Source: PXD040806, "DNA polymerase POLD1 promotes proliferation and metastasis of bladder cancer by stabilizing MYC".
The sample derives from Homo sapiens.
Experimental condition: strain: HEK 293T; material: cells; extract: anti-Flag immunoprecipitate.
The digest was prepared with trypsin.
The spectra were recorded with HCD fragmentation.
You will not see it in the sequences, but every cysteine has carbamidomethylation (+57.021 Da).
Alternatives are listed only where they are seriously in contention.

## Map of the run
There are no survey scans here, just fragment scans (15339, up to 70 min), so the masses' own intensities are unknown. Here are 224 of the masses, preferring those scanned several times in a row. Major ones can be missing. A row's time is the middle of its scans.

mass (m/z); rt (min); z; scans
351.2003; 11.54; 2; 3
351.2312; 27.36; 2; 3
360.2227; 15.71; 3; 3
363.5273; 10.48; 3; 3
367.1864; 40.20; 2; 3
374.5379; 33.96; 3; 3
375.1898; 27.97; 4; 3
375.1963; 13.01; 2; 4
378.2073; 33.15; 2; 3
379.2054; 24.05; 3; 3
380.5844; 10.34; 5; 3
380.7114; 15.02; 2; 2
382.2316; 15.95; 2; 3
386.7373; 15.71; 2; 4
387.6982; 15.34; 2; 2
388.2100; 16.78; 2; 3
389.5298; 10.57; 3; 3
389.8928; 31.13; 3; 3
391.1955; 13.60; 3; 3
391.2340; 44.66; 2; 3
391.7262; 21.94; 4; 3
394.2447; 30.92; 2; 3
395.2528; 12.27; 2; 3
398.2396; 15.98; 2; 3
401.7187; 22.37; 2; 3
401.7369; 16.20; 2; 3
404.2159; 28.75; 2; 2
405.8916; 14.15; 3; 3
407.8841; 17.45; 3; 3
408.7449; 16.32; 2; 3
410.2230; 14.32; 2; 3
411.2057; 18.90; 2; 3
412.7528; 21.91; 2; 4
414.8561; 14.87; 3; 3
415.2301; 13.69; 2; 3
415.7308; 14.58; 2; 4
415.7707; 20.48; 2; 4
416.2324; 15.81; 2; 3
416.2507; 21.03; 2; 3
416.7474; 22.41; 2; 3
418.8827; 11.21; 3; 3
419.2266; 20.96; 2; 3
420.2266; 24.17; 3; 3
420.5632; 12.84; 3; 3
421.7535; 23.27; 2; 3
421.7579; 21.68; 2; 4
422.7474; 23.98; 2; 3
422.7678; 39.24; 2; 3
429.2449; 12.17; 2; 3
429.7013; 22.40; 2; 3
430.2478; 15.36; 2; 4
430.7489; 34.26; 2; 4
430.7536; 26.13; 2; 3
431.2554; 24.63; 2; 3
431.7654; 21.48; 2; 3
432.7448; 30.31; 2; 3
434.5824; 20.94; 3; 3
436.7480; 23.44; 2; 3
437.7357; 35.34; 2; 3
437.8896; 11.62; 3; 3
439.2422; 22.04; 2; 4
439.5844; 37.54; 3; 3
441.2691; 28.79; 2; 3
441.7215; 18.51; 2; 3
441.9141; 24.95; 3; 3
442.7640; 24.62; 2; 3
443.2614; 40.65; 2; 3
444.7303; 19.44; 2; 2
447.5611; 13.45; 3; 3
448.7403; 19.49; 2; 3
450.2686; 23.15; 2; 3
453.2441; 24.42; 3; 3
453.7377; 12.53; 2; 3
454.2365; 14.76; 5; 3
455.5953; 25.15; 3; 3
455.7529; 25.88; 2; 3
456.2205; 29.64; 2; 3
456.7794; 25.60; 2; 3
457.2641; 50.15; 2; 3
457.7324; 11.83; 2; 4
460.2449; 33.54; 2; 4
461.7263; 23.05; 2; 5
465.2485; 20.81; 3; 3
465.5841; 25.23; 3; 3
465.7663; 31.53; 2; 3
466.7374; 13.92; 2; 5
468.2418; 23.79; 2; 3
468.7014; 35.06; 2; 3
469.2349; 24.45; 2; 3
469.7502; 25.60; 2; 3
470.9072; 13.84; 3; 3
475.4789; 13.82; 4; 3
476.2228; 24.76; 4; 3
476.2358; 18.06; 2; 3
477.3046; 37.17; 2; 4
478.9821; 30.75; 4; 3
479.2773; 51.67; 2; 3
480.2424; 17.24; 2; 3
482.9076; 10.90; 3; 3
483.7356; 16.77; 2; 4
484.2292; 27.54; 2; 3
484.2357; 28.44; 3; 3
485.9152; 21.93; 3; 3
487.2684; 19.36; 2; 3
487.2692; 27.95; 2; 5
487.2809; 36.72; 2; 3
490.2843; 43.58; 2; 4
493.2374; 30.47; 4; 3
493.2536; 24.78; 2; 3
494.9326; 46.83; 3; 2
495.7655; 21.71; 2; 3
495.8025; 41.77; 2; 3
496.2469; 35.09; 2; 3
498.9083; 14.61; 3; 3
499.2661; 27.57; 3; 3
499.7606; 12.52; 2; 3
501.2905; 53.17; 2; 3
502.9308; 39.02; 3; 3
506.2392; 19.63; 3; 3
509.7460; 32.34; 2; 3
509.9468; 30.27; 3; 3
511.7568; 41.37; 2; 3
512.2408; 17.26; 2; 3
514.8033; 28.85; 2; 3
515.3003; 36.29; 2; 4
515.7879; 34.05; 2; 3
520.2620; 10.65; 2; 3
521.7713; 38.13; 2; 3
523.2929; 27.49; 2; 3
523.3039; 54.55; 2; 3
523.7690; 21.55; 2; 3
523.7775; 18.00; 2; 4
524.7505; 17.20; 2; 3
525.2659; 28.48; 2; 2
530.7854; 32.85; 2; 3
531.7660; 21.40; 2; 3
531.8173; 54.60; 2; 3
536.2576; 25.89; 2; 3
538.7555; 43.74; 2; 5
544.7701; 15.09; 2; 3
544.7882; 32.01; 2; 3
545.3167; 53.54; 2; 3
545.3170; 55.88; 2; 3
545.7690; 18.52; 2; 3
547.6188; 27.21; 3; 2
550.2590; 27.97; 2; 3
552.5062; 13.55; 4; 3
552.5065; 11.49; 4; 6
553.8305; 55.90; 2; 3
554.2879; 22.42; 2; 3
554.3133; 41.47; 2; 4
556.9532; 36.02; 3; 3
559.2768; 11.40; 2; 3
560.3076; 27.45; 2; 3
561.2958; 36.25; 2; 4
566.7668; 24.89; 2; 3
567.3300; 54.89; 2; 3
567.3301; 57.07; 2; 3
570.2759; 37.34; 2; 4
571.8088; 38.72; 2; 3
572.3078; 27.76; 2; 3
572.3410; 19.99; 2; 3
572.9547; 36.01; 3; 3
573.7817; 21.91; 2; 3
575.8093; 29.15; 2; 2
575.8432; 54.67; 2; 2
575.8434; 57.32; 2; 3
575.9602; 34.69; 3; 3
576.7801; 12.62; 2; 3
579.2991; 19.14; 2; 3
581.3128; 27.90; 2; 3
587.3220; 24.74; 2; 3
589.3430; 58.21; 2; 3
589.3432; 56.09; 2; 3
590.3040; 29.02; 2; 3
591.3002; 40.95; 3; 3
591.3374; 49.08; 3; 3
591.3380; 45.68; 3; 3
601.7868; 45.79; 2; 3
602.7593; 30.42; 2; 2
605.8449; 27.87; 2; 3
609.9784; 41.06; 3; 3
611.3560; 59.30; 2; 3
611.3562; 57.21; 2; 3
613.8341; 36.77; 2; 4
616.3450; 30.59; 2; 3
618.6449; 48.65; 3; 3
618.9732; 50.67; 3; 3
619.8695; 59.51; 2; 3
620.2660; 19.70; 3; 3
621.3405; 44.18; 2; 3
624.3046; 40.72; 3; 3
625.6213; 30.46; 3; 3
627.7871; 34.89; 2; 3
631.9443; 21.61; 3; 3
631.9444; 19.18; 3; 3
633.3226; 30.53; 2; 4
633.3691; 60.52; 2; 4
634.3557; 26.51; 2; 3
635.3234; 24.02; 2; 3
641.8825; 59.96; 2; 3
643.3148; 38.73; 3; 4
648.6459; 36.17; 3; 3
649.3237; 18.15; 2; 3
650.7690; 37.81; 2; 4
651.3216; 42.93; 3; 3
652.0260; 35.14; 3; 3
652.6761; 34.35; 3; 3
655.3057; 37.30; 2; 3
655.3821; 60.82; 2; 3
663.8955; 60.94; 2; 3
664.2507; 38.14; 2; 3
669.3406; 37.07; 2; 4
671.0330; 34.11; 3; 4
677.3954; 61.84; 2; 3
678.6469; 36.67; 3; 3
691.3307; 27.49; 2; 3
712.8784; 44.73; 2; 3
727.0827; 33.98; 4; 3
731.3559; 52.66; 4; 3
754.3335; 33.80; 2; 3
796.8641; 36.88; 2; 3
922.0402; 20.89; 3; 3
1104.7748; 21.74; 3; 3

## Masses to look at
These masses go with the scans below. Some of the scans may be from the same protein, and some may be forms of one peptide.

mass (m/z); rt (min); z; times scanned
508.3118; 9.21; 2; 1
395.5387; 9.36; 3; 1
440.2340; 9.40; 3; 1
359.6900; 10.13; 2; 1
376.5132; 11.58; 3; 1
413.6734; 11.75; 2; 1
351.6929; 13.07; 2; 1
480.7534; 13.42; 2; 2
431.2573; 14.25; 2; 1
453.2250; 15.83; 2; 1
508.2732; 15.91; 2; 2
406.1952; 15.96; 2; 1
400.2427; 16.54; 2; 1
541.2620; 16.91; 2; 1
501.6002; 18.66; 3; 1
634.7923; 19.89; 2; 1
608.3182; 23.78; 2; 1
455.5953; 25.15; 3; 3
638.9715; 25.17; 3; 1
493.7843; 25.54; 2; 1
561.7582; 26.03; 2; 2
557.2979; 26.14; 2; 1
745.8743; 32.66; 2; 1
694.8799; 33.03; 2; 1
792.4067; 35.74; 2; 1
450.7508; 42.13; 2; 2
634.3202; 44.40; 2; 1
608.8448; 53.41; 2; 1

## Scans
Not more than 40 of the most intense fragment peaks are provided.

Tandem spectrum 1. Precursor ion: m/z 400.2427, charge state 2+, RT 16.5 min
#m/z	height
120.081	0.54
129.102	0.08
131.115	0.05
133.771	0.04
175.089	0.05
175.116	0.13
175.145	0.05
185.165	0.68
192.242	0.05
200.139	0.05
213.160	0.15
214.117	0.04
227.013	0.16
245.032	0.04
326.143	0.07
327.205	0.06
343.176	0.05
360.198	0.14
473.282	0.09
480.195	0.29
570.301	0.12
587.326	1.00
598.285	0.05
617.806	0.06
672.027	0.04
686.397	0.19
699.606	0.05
Fragment ions:
175.116	y1
360.198	y3
473.282	y4
587.326	y5
686.397	y6
213.160	b2
327.205	b3
343.176	y3-17
570.301	y5-17
185.165	a2
214.117	internal-VN
First choice: IVNLQGR
How sure: confident, 99%
Protein: Mitogen-activated protein kinase kinase kinase kinase 3 (MAP4K3, Q8IVH8)

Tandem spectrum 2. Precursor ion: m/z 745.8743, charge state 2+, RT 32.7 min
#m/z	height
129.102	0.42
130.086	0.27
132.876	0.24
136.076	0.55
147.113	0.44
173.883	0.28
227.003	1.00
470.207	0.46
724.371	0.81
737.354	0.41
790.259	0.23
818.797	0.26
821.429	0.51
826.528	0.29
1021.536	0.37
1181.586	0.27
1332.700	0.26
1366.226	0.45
Fragment ions:
147.113	y1
470.207	y3
821.429	b7
1021.536	b9
1181.586	b10
129.102	y1-18
130.086	y1-17
737.354	p-17^2
136.076	imm Y
First choice: (carb)-GPRPLEQVTCYK
How sure: doubtful, 25%
Protein: Cleavage and polyadenylation specificity factor subunit 4 (CPSF4, O95639), if the peptide is right

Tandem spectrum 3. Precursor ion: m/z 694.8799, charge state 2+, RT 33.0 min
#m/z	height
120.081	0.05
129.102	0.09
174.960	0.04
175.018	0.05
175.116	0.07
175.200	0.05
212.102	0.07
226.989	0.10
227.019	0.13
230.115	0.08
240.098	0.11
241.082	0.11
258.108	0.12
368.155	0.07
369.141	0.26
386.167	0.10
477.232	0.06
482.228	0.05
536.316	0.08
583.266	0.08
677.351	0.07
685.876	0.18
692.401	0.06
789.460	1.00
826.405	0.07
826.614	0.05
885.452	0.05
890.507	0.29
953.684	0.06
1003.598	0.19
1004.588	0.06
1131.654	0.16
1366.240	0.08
Fragment ions:
175.116	y1
536.316	y4
692.401	y6
789.460	y7
890.507	y8
1003.598	y9
1131.654	y10
258.108	b2
386.167	b3
240.098	b2-18
241.082	b2-17
368.155	b3-18
369.141	b3-17
482.228	b4-17
583.266	b5-17
230.115	a2
685.876	p-18^2
First choice: QEQLTPGVVYVR
How sure: confident, 99%
Protein: MKI67 FHA domain-interacting nucleolar phosphoprotein (NIFK, Q9BYG3)

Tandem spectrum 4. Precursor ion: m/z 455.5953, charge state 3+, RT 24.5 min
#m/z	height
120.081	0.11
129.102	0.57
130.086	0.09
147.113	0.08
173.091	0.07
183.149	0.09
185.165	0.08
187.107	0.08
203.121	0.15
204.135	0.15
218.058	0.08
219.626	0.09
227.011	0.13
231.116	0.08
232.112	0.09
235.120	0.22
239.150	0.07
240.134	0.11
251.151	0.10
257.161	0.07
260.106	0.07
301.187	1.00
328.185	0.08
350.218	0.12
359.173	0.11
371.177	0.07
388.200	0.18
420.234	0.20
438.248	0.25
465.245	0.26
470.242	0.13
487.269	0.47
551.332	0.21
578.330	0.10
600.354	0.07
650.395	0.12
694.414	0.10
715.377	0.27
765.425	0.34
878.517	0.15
Fragment ions:
147.113	y1
204.135	y2
301.187	y3
438.248	y4
219.626	y4^2
551.332	y5
650.395	y6
765.425	y7
878.517	y8
257.161	b2
388.200	b3
487.269	b4
600.354	b5
715.377	b6
129.102	y1-18
130.086	y1-17
187.107	y2-17
420.234	y4-18
239.150	b2-18
240.134	b2-17
120.081	b2-18^2
371.177	b3-17
470.242	b4-17
203.121	internal-MV-28
231.116	internal-MV
232.112	internal-QM-28
235.120	internal-HP
251.151	internal-LH
260.106	internal-QM
328.185	internal-VID
350.218	internal-VLH
359.173	internal-QMV
465.245	internal-DVLH
First choice: KQMVIDVLHPGK
How sure: confident, 99%
Protein: Small ribosomal subunit protein eS24 (RPS24, P62847)

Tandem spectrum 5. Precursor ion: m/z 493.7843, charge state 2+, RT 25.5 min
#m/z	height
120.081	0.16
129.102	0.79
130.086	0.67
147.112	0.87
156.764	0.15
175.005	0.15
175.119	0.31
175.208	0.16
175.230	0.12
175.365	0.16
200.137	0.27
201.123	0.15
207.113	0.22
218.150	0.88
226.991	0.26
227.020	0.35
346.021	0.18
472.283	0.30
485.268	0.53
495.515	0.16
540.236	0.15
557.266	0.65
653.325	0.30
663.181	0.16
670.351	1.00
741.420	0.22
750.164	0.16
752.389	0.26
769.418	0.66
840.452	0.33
Fragment ions:
147.112	y1
218.150	y2
557.266	b4
670.351	b5
769.418	b6
840.452	b7
129.102	y1-18
130.086	y1-17
200.137	y2-18
201.123	y2-17
540.236	b4-17
653.325	b5-17
752.389	b6-17
741.420	a6
485.268	p-17^2
First choice: (carb)-RVEELVAK
How sure: fairly confident, 85%
Protein: Arginine and glutamate-rich protein 1 (ARGLU1, Q9NWB6)

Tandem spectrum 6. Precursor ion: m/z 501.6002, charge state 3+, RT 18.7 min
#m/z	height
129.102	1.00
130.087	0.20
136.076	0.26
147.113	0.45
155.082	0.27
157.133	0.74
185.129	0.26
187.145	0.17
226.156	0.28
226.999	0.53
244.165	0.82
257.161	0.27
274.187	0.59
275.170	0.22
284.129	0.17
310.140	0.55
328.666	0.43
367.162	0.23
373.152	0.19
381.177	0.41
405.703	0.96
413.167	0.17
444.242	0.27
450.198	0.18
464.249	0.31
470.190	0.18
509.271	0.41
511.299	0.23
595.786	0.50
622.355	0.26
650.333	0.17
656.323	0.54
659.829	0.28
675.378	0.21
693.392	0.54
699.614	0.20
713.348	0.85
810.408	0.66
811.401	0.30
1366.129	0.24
Fragment ions:
147.113	y1
244.165	y2
444.242	y4
656.323	y6
328.666	y6^2
713.348	y7
810.408	y8
405.703	y8^2
595.786	y12^2
659.829	y13^2
185.129	b2
622.355	b6
693.392	b7
129.102	y1-18
130.087	y1-17
226.156	y2-18
675.378	b7-18
464.249	b10-17^2
157.133	a2
155.082	internal-PG
310.140	internal-PPD
367.162	internal-PGPD
381.177	internal-PPDA
413.167	internal-PDEA
First choice: ALKPPDAPGPDEAPK
How sure: confident, 99%
Protein: Neurabin-2 (PPP1R9B, Q96SB3)

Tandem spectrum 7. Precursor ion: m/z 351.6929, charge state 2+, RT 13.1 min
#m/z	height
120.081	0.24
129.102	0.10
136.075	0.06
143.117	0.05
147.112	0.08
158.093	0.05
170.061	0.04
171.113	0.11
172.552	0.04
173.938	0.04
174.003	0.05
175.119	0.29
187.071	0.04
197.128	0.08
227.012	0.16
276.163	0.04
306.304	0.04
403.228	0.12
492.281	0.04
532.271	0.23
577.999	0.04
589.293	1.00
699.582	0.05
Fragment ions:
147.112	y1
532.271	y5
589.293	y6
171.113	b2
129.102	y1-18
143.117	a2
First choice: LGGQAEK
How sure: fairly confident, 85%
Protein: Liprin-alpha-1 (PPFIA1, Q13136)

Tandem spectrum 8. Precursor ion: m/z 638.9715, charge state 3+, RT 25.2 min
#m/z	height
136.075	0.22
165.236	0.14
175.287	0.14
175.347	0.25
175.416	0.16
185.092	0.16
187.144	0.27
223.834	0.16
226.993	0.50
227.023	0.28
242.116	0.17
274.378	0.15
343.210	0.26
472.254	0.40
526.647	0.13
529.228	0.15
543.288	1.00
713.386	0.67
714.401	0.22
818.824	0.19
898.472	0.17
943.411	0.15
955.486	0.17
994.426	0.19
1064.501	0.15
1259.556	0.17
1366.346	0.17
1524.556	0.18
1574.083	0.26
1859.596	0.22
Fragment ions:
343.210	y3
472.254	y4
543.288	y5
713.386	y7
898.472	y10
955.486	y11
1259.556	b16
First choice: MGTTAGPSGEAGGGAGLAEAPR
How sure: fairly confident, 90%
Protein: Neurabin-2 (PPP1R9B, Q96SB3)

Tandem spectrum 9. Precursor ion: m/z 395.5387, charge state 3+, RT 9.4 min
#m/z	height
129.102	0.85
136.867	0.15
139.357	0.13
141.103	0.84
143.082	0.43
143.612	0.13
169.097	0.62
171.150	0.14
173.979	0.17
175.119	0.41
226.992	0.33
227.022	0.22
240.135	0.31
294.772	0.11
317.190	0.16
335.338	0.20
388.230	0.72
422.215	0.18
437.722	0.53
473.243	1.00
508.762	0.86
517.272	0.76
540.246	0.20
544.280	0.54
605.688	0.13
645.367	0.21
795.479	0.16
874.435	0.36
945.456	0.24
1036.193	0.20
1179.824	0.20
Fragment ions:
175.119	y1
317.190	y3
388.230	y4
517.272	y5
645.367	y6
874.435	y9
437.722	y9^2
473.243	y10^2
508.762	y11^2
544.280	y12^2
169.097	b2
240.135	b3
540.246	b7
141.103	a2
143.082	internal-AA
First choice: PAAAGGDKEAAAR
How sure: confident, 99%
Protein: Neurabin-2 (PPP1R9B, Q96SB3)

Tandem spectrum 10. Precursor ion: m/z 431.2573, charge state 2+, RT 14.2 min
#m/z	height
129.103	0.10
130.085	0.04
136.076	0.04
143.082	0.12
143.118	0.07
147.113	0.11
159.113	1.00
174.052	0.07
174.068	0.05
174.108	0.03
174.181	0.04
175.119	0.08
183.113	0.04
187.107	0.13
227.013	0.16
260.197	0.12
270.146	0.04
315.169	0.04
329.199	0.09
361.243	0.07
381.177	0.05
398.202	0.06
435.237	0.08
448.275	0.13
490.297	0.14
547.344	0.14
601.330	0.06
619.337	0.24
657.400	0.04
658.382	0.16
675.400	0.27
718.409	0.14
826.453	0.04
Fragment ions:
147.113	y1
260.197	y2
361.243	y3
448.275	y4
547.344	y5
675.400	y6
187.107	b2
315.169	b3
129.103	y1-18
130.085	y1-17
657.400	y6-18
658.382	y6-17
329.199	y6-18^2
159.113	a2
First choice: SVQVSTLK
How sure: confident, 99%
Protein: Actin-related protein 2/3 complex subunit 1A (ARPC1A, Q92747)

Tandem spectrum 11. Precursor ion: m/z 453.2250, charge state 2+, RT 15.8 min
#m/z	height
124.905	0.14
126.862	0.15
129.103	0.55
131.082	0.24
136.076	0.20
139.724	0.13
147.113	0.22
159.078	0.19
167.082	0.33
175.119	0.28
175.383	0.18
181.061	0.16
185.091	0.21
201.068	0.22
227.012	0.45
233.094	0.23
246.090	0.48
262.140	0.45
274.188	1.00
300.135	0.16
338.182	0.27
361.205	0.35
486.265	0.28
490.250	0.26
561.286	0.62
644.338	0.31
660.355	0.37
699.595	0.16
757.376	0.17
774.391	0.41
Fragment ions:
147.113	y1
262.140	y2
361.205	y3
490.250	y4
561.286	y5
660.355	y6
774.391	y7
246.090	b2
129.103	y1-18
757.376	y7-17
First choice: MNVAEVDK
How sure: confident, 99%
Protein: Small ribosomal subunit protein eS21 (RPS21, P63220)

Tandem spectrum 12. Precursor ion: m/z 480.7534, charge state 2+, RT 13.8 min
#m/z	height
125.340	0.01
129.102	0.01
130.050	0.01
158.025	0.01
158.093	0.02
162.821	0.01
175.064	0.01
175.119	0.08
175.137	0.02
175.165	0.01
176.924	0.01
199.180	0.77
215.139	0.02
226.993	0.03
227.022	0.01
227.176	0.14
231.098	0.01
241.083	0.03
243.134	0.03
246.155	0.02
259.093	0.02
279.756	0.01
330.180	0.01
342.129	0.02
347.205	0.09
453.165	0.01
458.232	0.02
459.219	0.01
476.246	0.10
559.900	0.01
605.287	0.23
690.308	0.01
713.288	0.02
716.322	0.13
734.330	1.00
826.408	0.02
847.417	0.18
Fragment ions:
175.119	y1
246.155	y2
347.205	y3
476.246	y4
605.287	y5
734.330	y6
847.417	y7
227.176	b2
158.093	y1-17
330.180	y3-17
458.232	y4-18
459.219	y4-17
716.322	y6-18
199.180	a2
215.139	internal-IE-28
231.098	internal-ET
241.083	internal-EE-18
243.134	internal-IE
259.093	internal-EE
First choice: LIEEETAR
How sure: confident, 99%
Protein: Arginine and glutamate-rich protein 1 (ARGLU1, Q9NWB6)

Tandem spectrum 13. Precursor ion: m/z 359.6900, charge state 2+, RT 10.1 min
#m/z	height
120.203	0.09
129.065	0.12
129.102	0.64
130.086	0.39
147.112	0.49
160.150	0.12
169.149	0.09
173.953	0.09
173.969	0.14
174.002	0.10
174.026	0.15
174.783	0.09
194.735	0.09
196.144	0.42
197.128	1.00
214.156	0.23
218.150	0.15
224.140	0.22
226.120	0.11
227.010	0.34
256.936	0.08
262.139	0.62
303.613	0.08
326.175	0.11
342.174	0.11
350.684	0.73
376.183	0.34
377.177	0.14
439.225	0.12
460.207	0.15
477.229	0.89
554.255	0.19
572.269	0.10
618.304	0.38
Fragment ions: -
First choice: not identified

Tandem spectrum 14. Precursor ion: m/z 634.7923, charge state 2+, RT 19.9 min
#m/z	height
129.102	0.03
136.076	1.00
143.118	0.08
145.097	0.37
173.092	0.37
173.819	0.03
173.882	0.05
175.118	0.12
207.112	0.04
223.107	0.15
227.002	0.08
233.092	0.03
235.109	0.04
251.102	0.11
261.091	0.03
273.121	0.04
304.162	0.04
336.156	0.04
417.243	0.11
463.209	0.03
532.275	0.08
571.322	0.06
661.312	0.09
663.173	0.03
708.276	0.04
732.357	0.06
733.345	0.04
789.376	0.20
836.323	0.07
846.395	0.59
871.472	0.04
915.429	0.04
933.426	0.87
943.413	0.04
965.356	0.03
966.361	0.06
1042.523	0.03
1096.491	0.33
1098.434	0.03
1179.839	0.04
Fragment ions:
175.118	y1
304.162	y2
417.243	y3
532.275	y4
661.312	y5
732.357	y6
789.376	y7
846.395	y8
933.426	y9
1096.491	y10
173.092	b2
336.156	b3
915.429	y9-18
145.097	a2
207.112	internal-AY-28
223.107	internal-YS-28
233.092	internal-YS-18
235.109	internal-AY
251.102	internal-YS
273.121	internal-SGGA
136.076	imm Y
First choice: TAYSGGAEDLER
How sure: confident, 99%
Protein: RNA-binding motif protein, X-linked 2 (RBMX2, Q9Y388)

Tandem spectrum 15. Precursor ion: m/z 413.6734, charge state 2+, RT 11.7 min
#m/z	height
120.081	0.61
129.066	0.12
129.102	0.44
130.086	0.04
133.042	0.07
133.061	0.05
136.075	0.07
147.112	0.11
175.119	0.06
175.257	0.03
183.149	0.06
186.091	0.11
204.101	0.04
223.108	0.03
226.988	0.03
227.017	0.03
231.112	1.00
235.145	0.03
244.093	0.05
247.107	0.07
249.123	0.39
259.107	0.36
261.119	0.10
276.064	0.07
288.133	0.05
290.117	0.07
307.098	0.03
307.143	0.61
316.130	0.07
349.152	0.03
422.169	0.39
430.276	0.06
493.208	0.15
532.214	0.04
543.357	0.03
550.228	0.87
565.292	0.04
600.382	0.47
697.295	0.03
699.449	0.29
Fragment ions:
147.112	y1
307.143	y2
422.169	y3
493.208	y4
247.107	y4^2
550.228	y5
697.295	y6
349.152	y6^2
129.102	y1-18
130.086	y1-17
290.117	y2-17
532.214	y5-18
259.107	b2-18
316.130	b3-18
249.123	a2
129.066	internal-GA
244.093	internal-GAD
276.064	internal-DC
120.081	imm F
133.042	imm C(cam)
First choice: EFGADCK
How sure: confident, 99%
Protein: Midkine (MDK, P21741)

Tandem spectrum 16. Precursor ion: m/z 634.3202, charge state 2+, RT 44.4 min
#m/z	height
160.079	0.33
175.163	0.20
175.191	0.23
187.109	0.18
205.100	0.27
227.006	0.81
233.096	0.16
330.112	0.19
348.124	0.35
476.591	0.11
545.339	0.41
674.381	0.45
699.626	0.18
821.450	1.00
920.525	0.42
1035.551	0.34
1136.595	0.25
Fragment ions:
545.339	y5
674.381	y6
821.450	y7
920.525	y8
1035.551	y9
1136.595	y10
233.096	b2
348.124	b3
330.112	b3-18
205.100	a2
First choice: MTDVFEGSIIR
How sure: confident, 99%
Protein: Exosome RNA helicase MTR4 (MTREX, P42285)

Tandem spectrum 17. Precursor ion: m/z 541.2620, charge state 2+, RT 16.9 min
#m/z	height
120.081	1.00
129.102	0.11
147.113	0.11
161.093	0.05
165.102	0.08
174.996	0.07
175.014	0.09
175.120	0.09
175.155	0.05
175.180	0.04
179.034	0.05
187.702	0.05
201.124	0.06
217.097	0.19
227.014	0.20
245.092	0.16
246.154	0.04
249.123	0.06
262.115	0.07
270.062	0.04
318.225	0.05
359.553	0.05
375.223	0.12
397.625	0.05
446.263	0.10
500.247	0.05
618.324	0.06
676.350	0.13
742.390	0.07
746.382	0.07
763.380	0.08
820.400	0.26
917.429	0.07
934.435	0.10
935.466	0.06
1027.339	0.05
Fragment ions:
147.113	y1
375.223	y3
446.263	y4
676.350	y6
763.380	y7
934.435	y9
262.115	b2
820.400	b8
129.102	y1-18
917.429	y9-17
245.092	b2-17
120.081	imm F
First choice: FNGSTEALDK
How sure: confident, 99%
Protein: Neurabin-2 (PPP1R9B, Q96SB3)

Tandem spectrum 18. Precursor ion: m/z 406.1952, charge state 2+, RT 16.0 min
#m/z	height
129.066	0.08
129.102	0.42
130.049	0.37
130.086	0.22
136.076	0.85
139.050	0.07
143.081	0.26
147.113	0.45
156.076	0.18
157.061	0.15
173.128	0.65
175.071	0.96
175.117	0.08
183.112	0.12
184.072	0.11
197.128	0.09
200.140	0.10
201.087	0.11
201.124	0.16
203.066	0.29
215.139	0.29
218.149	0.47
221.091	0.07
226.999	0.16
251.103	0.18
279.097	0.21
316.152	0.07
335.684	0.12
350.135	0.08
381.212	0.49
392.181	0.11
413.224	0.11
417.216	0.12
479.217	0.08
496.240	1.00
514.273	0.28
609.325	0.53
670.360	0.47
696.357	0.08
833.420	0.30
Fragment ions:
147.113	y1
218.149	y2
381.212	y3
496.240	y4
609.325	y5
696.357	y6
203.066	b2
316.152	b3
129.102	y1-18
130.086	y1-17
200.140	y2-18
201.124	y2-17
479.217	y4-17
175.071	a2
251.103	internal-DY-28
279.097	internal-DY
350.135	internal-DYA
392.181	internal-LDY
136.076	imm Y
First choice: DSLDYAK
How sure: confident, 99%
Protein: Small ribosomal subunit protein eS24 (RPS24, P62847)

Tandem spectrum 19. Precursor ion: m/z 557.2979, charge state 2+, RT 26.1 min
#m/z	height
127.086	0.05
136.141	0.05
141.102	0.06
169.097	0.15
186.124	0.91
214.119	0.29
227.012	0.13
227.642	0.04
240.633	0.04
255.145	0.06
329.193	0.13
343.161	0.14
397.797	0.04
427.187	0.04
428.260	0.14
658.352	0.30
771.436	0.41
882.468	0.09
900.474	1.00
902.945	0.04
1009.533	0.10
Fragment ions:
329.193	y3
428.260	y4
658.352	y6
771.436	y7
900.474	y8
214.119	b2
343.161	b3
255.145	y2-17
882.468	y8-18
186.124	a2
First choice: NVELTEVGPR
How sure: confident, 99%
Protein: U3 small nucleolar ribonucleoprotein protein IMP4 (IMP4, Q96G21)

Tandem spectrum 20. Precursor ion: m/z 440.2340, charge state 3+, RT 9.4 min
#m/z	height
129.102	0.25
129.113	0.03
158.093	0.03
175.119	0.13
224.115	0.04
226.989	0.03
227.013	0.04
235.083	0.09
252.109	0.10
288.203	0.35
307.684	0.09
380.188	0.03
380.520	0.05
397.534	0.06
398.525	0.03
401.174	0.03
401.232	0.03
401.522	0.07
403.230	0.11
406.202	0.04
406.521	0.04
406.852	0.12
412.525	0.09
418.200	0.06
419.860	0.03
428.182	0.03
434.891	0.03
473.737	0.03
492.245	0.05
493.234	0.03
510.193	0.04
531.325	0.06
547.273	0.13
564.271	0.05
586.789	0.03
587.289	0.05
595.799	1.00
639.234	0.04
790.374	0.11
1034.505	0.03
Fragment ions:
175.119	y1
406.202	y4
493.234	y5
564.271	y6
790.374	y8
473.737	y9^2
547.273	y10^2
595.799	y11^2
397.534	y11^3
158.093	y1-17
586.789	y11-18^2
587.289	y11-17^2
129.113	imm R
First choice: KPFRPEASGSSR
How sure: confident, 99%
Protein: Chromodomain-helicase-DNA-binding protein 2 (CHD2, O14647)
Likely also present: NHEEEM(ox)KDLR, 3+, precursor 439.54. Ions: b2 252.109, y2 288.203, y3 403.230, b4 510.193, y4 531.325, b5 639.234

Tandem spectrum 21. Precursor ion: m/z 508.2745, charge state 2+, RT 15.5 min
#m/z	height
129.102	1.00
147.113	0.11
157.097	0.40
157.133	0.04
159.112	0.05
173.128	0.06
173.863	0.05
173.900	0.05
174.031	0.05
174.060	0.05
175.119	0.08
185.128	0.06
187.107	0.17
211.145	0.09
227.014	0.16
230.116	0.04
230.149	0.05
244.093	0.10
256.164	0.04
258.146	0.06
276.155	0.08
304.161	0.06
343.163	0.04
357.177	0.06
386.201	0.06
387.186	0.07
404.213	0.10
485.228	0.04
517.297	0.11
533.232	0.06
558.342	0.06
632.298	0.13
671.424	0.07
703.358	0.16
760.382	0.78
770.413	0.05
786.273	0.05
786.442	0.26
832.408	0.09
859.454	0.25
Fragment ions:
147.113	y1
276.155	y2
404.213	y3
517.297	y4
703.358	y6
760.382	y7
859.454	y8
157.097	b2
256.164	b3
258.146	y2-18
386.201	y3-18
387.186	y3-17
129.102	a2
244.093	internal-GGE
343.163	internal-VGGE
357.177	internal-GGEI
First choice: GVVGGEIQEK
How sure: confident, 99%
Protein: Epiplakin (EPPK1, P58107)

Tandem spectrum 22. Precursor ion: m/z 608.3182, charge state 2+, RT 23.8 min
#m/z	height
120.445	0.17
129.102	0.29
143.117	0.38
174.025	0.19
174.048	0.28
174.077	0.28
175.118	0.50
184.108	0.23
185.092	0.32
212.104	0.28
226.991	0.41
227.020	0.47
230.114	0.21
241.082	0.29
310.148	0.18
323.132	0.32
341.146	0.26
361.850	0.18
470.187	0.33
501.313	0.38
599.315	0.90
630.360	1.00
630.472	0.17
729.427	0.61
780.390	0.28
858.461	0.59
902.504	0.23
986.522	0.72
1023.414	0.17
Fragment ions:
175.118	y1
501.313	y4
630.360	y5
729.427	y6
858.461	y7
986.522	y8
230.114	b2
212.104	b2-18
341.146	b3-17
470.187	b4-17
599.315	p-18^2
First choice: QTQEVENLVR
How sure: confident, 99%
Protein: ATP-dependent RNA helicase DDX55 (DDX55, Q8NHQ9)

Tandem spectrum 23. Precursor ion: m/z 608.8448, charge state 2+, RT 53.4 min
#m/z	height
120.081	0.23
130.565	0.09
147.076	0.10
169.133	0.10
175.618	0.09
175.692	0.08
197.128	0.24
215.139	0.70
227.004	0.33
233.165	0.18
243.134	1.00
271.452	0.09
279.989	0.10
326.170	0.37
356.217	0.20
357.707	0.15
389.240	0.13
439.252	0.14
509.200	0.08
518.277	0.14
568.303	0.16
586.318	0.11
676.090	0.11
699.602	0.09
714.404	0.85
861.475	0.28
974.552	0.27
Fragment ions:
389.240	y3
518.277	y4
714.404	y6
357.707	y6^2
861.475	y7
974.552	y8
243.134	b2
356.217	b3
215.139	a2
169.133	internal-PV-28
197.128	internal-PV
326.170	internal-PVE
439.252	internal-PVEL
120.081	imm F
First choice: LELFPVELEK
How sure: confident, 99%
Protein: Neurabin-2 (PPP1R9B, Q96SB3) (or a close relative)

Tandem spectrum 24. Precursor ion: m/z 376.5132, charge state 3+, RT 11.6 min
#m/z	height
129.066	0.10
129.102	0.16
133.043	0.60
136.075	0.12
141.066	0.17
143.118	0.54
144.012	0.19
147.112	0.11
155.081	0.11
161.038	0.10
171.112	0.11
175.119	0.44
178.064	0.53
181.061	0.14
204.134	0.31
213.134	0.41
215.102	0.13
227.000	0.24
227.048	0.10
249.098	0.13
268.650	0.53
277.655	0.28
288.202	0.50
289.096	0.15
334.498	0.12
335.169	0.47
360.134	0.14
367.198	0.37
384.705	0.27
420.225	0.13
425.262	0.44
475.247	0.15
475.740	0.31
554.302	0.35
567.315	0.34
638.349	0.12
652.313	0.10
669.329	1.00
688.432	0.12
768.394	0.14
Fragment ions:
175.119	y1
288.202	y2
425.262	y3
213.134	y3^2
554.302	y4
277.655	y4^2
669.329	y5
335.169	y5^2
768.394	y6
384.705	y6^2
420.225	y7^2
289.096	b2
360.134	b3
268.650	y4-18^2
475.247	y8-18^2
475.740	y8-17^2
133.043	a1
143.118	internal-AV-28
171.112	internal-AV
215.102	internal-VD
First choice: CQAVDEHLR
How sure: confident, 99%
Protein: Neurabin-2 (PPP1R9B, Q96SB3)

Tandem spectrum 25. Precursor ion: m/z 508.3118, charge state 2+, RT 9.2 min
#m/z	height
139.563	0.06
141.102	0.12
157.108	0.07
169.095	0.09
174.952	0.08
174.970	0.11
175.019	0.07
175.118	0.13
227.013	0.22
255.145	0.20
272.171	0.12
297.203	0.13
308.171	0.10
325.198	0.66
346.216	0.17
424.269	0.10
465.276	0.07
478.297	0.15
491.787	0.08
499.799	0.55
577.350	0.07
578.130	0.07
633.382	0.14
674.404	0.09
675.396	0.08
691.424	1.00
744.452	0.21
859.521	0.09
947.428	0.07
Fragment ions:
175.118	y1
272.171	y2
691.424	y6
346.216	y6^2
424.269	y7^2
169.095	b2
325.198	b3
744.452	b7
157.108	y1-18
255.145	y2-17
577.350	y5-17
674.404	y6-17
308.171	b3-17
141.102	a2
297.203	a3
499.799	p-17^2
First choice: PARPPPKPR
How sure: fairly confident, 95%
Protein: Neurabin-2 (PPP1R9B, Q96SB3)

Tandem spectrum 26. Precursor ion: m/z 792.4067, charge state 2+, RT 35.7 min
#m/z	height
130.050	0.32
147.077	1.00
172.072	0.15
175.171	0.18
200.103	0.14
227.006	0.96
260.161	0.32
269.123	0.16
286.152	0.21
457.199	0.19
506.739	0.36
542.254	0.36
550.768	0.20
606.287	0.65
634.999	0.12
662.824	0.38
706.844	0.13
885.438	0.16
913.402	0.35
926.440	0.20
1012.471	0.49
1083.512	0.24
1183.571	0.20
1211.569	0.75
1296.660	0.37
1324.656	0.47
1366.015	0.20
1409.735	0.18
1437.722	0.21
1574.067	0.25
Fragment ions:
147.077	y1
260.161	y2
286.152	b2
913.402	b8
457.199	b8^2
1012.471	b9
506.739	b9^2
1083.512	b10
542.254	b10^2
1211.569	b11
606.287	b11^2
1324.656	b12
662.824	b12^2
1437.722	b13
130.050	y1-17
269.123	b2-17
1183.571	a11
1296.660	a12
1409.735	a13
200.103	internal-AQ
First choice: ERPGEQSEVAQLIQ
How sure: confident, 99%
Protein: Neurabin-2 (PPP1R9B, Q96SB3)

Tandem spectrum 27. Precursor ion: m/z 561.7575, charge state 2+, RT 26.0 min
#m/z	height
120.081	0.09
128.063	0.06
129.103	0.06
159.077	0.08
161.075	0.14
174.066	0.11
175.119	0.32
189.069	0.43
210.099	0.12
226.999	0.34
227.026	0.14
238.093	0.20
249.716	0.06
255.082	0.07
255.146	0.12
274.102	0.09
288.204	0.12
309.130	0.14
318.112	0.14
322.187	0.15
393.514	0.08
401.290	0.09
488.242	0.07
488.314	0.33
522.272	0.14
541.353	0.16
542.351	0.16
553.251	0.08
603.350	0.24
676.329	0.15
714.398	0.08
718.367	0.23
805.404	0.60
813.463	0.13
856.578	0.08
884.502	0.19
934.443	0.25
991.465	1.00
Fragment ions:
175.119	y1
288.204	y2
401.290	y3
488.314	y4
603.350	y5
718.367	y6
805.404	y7
934.443	y8
991.465	y9
189.069	b2
318.112	b3
161.075	a2
553.251	p-17^2
274.102	internal-GES
First choice: MGESDDSILR
How sure: confident, 99%
Protein: Small ribosomal subunit protein eS21 (RPS21, P63220)

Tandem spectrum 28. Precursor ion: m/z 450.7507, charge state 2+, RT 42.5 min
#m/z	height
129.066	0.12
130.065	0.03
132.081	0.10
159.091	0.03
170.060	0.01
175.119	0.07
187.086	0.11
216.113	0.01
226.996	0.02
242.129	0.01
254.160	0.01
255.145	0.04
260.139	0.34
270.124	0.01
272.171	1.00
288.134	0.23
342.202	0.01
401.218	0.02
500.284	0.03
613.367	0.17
Fragment ions:
175.119	y1
272.171	y2
401.218	y3
500.284	b4
254.160	y2-18
255.145	y2-17
242.129	b4-17^2
First choice: QKDKEPR
How sure: fairly confident, 90%
Protein: Ankyrin repeat domain-containing protein 11 (ANKRD11, Q6UB99)

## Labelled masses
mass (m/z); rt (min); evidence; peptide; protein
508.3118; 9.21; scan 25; PARPPPKPR; PPP1R9B
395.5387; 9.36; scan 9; PAAAGGDKEAAAR; PPP1R9B
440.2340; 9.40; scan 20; KPFRPEASGSSR; CHD2
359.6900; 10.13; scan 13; no label; -
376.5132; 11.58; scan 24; CQAVDEHLR; PPP1R9B
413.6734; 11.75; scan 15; EFGADCK; MDK
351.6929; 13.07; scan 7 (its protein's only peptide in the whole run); LGGQAEK; PPFIA1 (rests on one peptide)
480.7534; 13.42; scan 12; LIEEETAR; ARGLU1
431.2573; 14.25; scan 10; SVQVSTLK; ARPC1A
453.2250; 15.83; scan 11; MNVAEVDK; RPS21
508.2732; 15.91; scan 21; GVVGGEIQEK; EPPK1
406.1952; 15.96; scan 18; DSLDYAK; RPS24
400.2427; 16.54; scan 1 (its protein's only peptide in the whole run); IVNLQGR; MAP4K3 (rests on one peptide)
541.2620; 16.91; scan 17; FNGSTEALDK; PPP1R9B
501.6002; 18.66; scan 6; ALKPPDAPGPDEAPK; PPP1R9B
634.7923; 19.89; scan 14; TAYSGGAEDLER; RBMX2
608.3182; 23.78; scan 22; QTQEVENLVR; DDX55
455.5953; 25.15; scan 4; KQMVIDVLHPGK; RPS24
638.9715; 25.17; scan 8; MGTTAGPSGEAGGGAGLAEAPR; PPP1R9B
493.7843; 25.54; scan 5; (carb)-RVEELVAK; ARGLU1
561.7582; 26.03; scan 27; MGESDDSILR; RPS21
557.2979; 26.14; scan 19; NVELTEVGPR; IMP4
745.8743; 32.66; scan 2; (carb)-GPRPLEQVTCYK (only a guess); CPSF4, if the peptide is right
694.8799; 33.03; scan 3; QEQLTPGVVYVR; NIFK
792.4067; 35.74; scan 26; ERPGEQSEVAQLIQ; PPP1R9B
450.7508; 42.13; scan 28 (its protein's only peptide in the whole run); QKDKEPR; ANKRD11 (rests on one peptide)
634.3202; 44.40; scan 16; MTDVFEGSIIR; MTREX
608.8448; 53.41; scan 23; LELFPVELEK; PPP1R9B (or a close relative)

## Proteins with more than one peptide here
- Scans 4 and 18: 2 peptides of Small ribosomal subunit protein eS24 (RPS24, P62847). These scans cover residues 21-32 and 77-83 of its 133 residues.
- Scans 5 and 12: 2 peptides of Arginine and glutamate-rich protein 1 (ARGLU1, Q9NWB6). These scans cover residues 125-140 of its 273 residues.
- Scans 6, 8, 9, 17, 23, 24, 25 and 26: 8 peptides of Neurabin-2 (PPP1R9B, Q96SB3). These scans cover residues 29-43, 64-85, 156-168, 189-198, 285-293, 492-501, 583-596 and 734-742 of its 817 residues. 1 of the peptides could also come from a close relative.
- Scans 11 and 27: 2 peptides of Small ribosomal subunit protein eS21 (RPS21, P63220). These scans cover residues 34-41 and 62-71 of its 83 residues.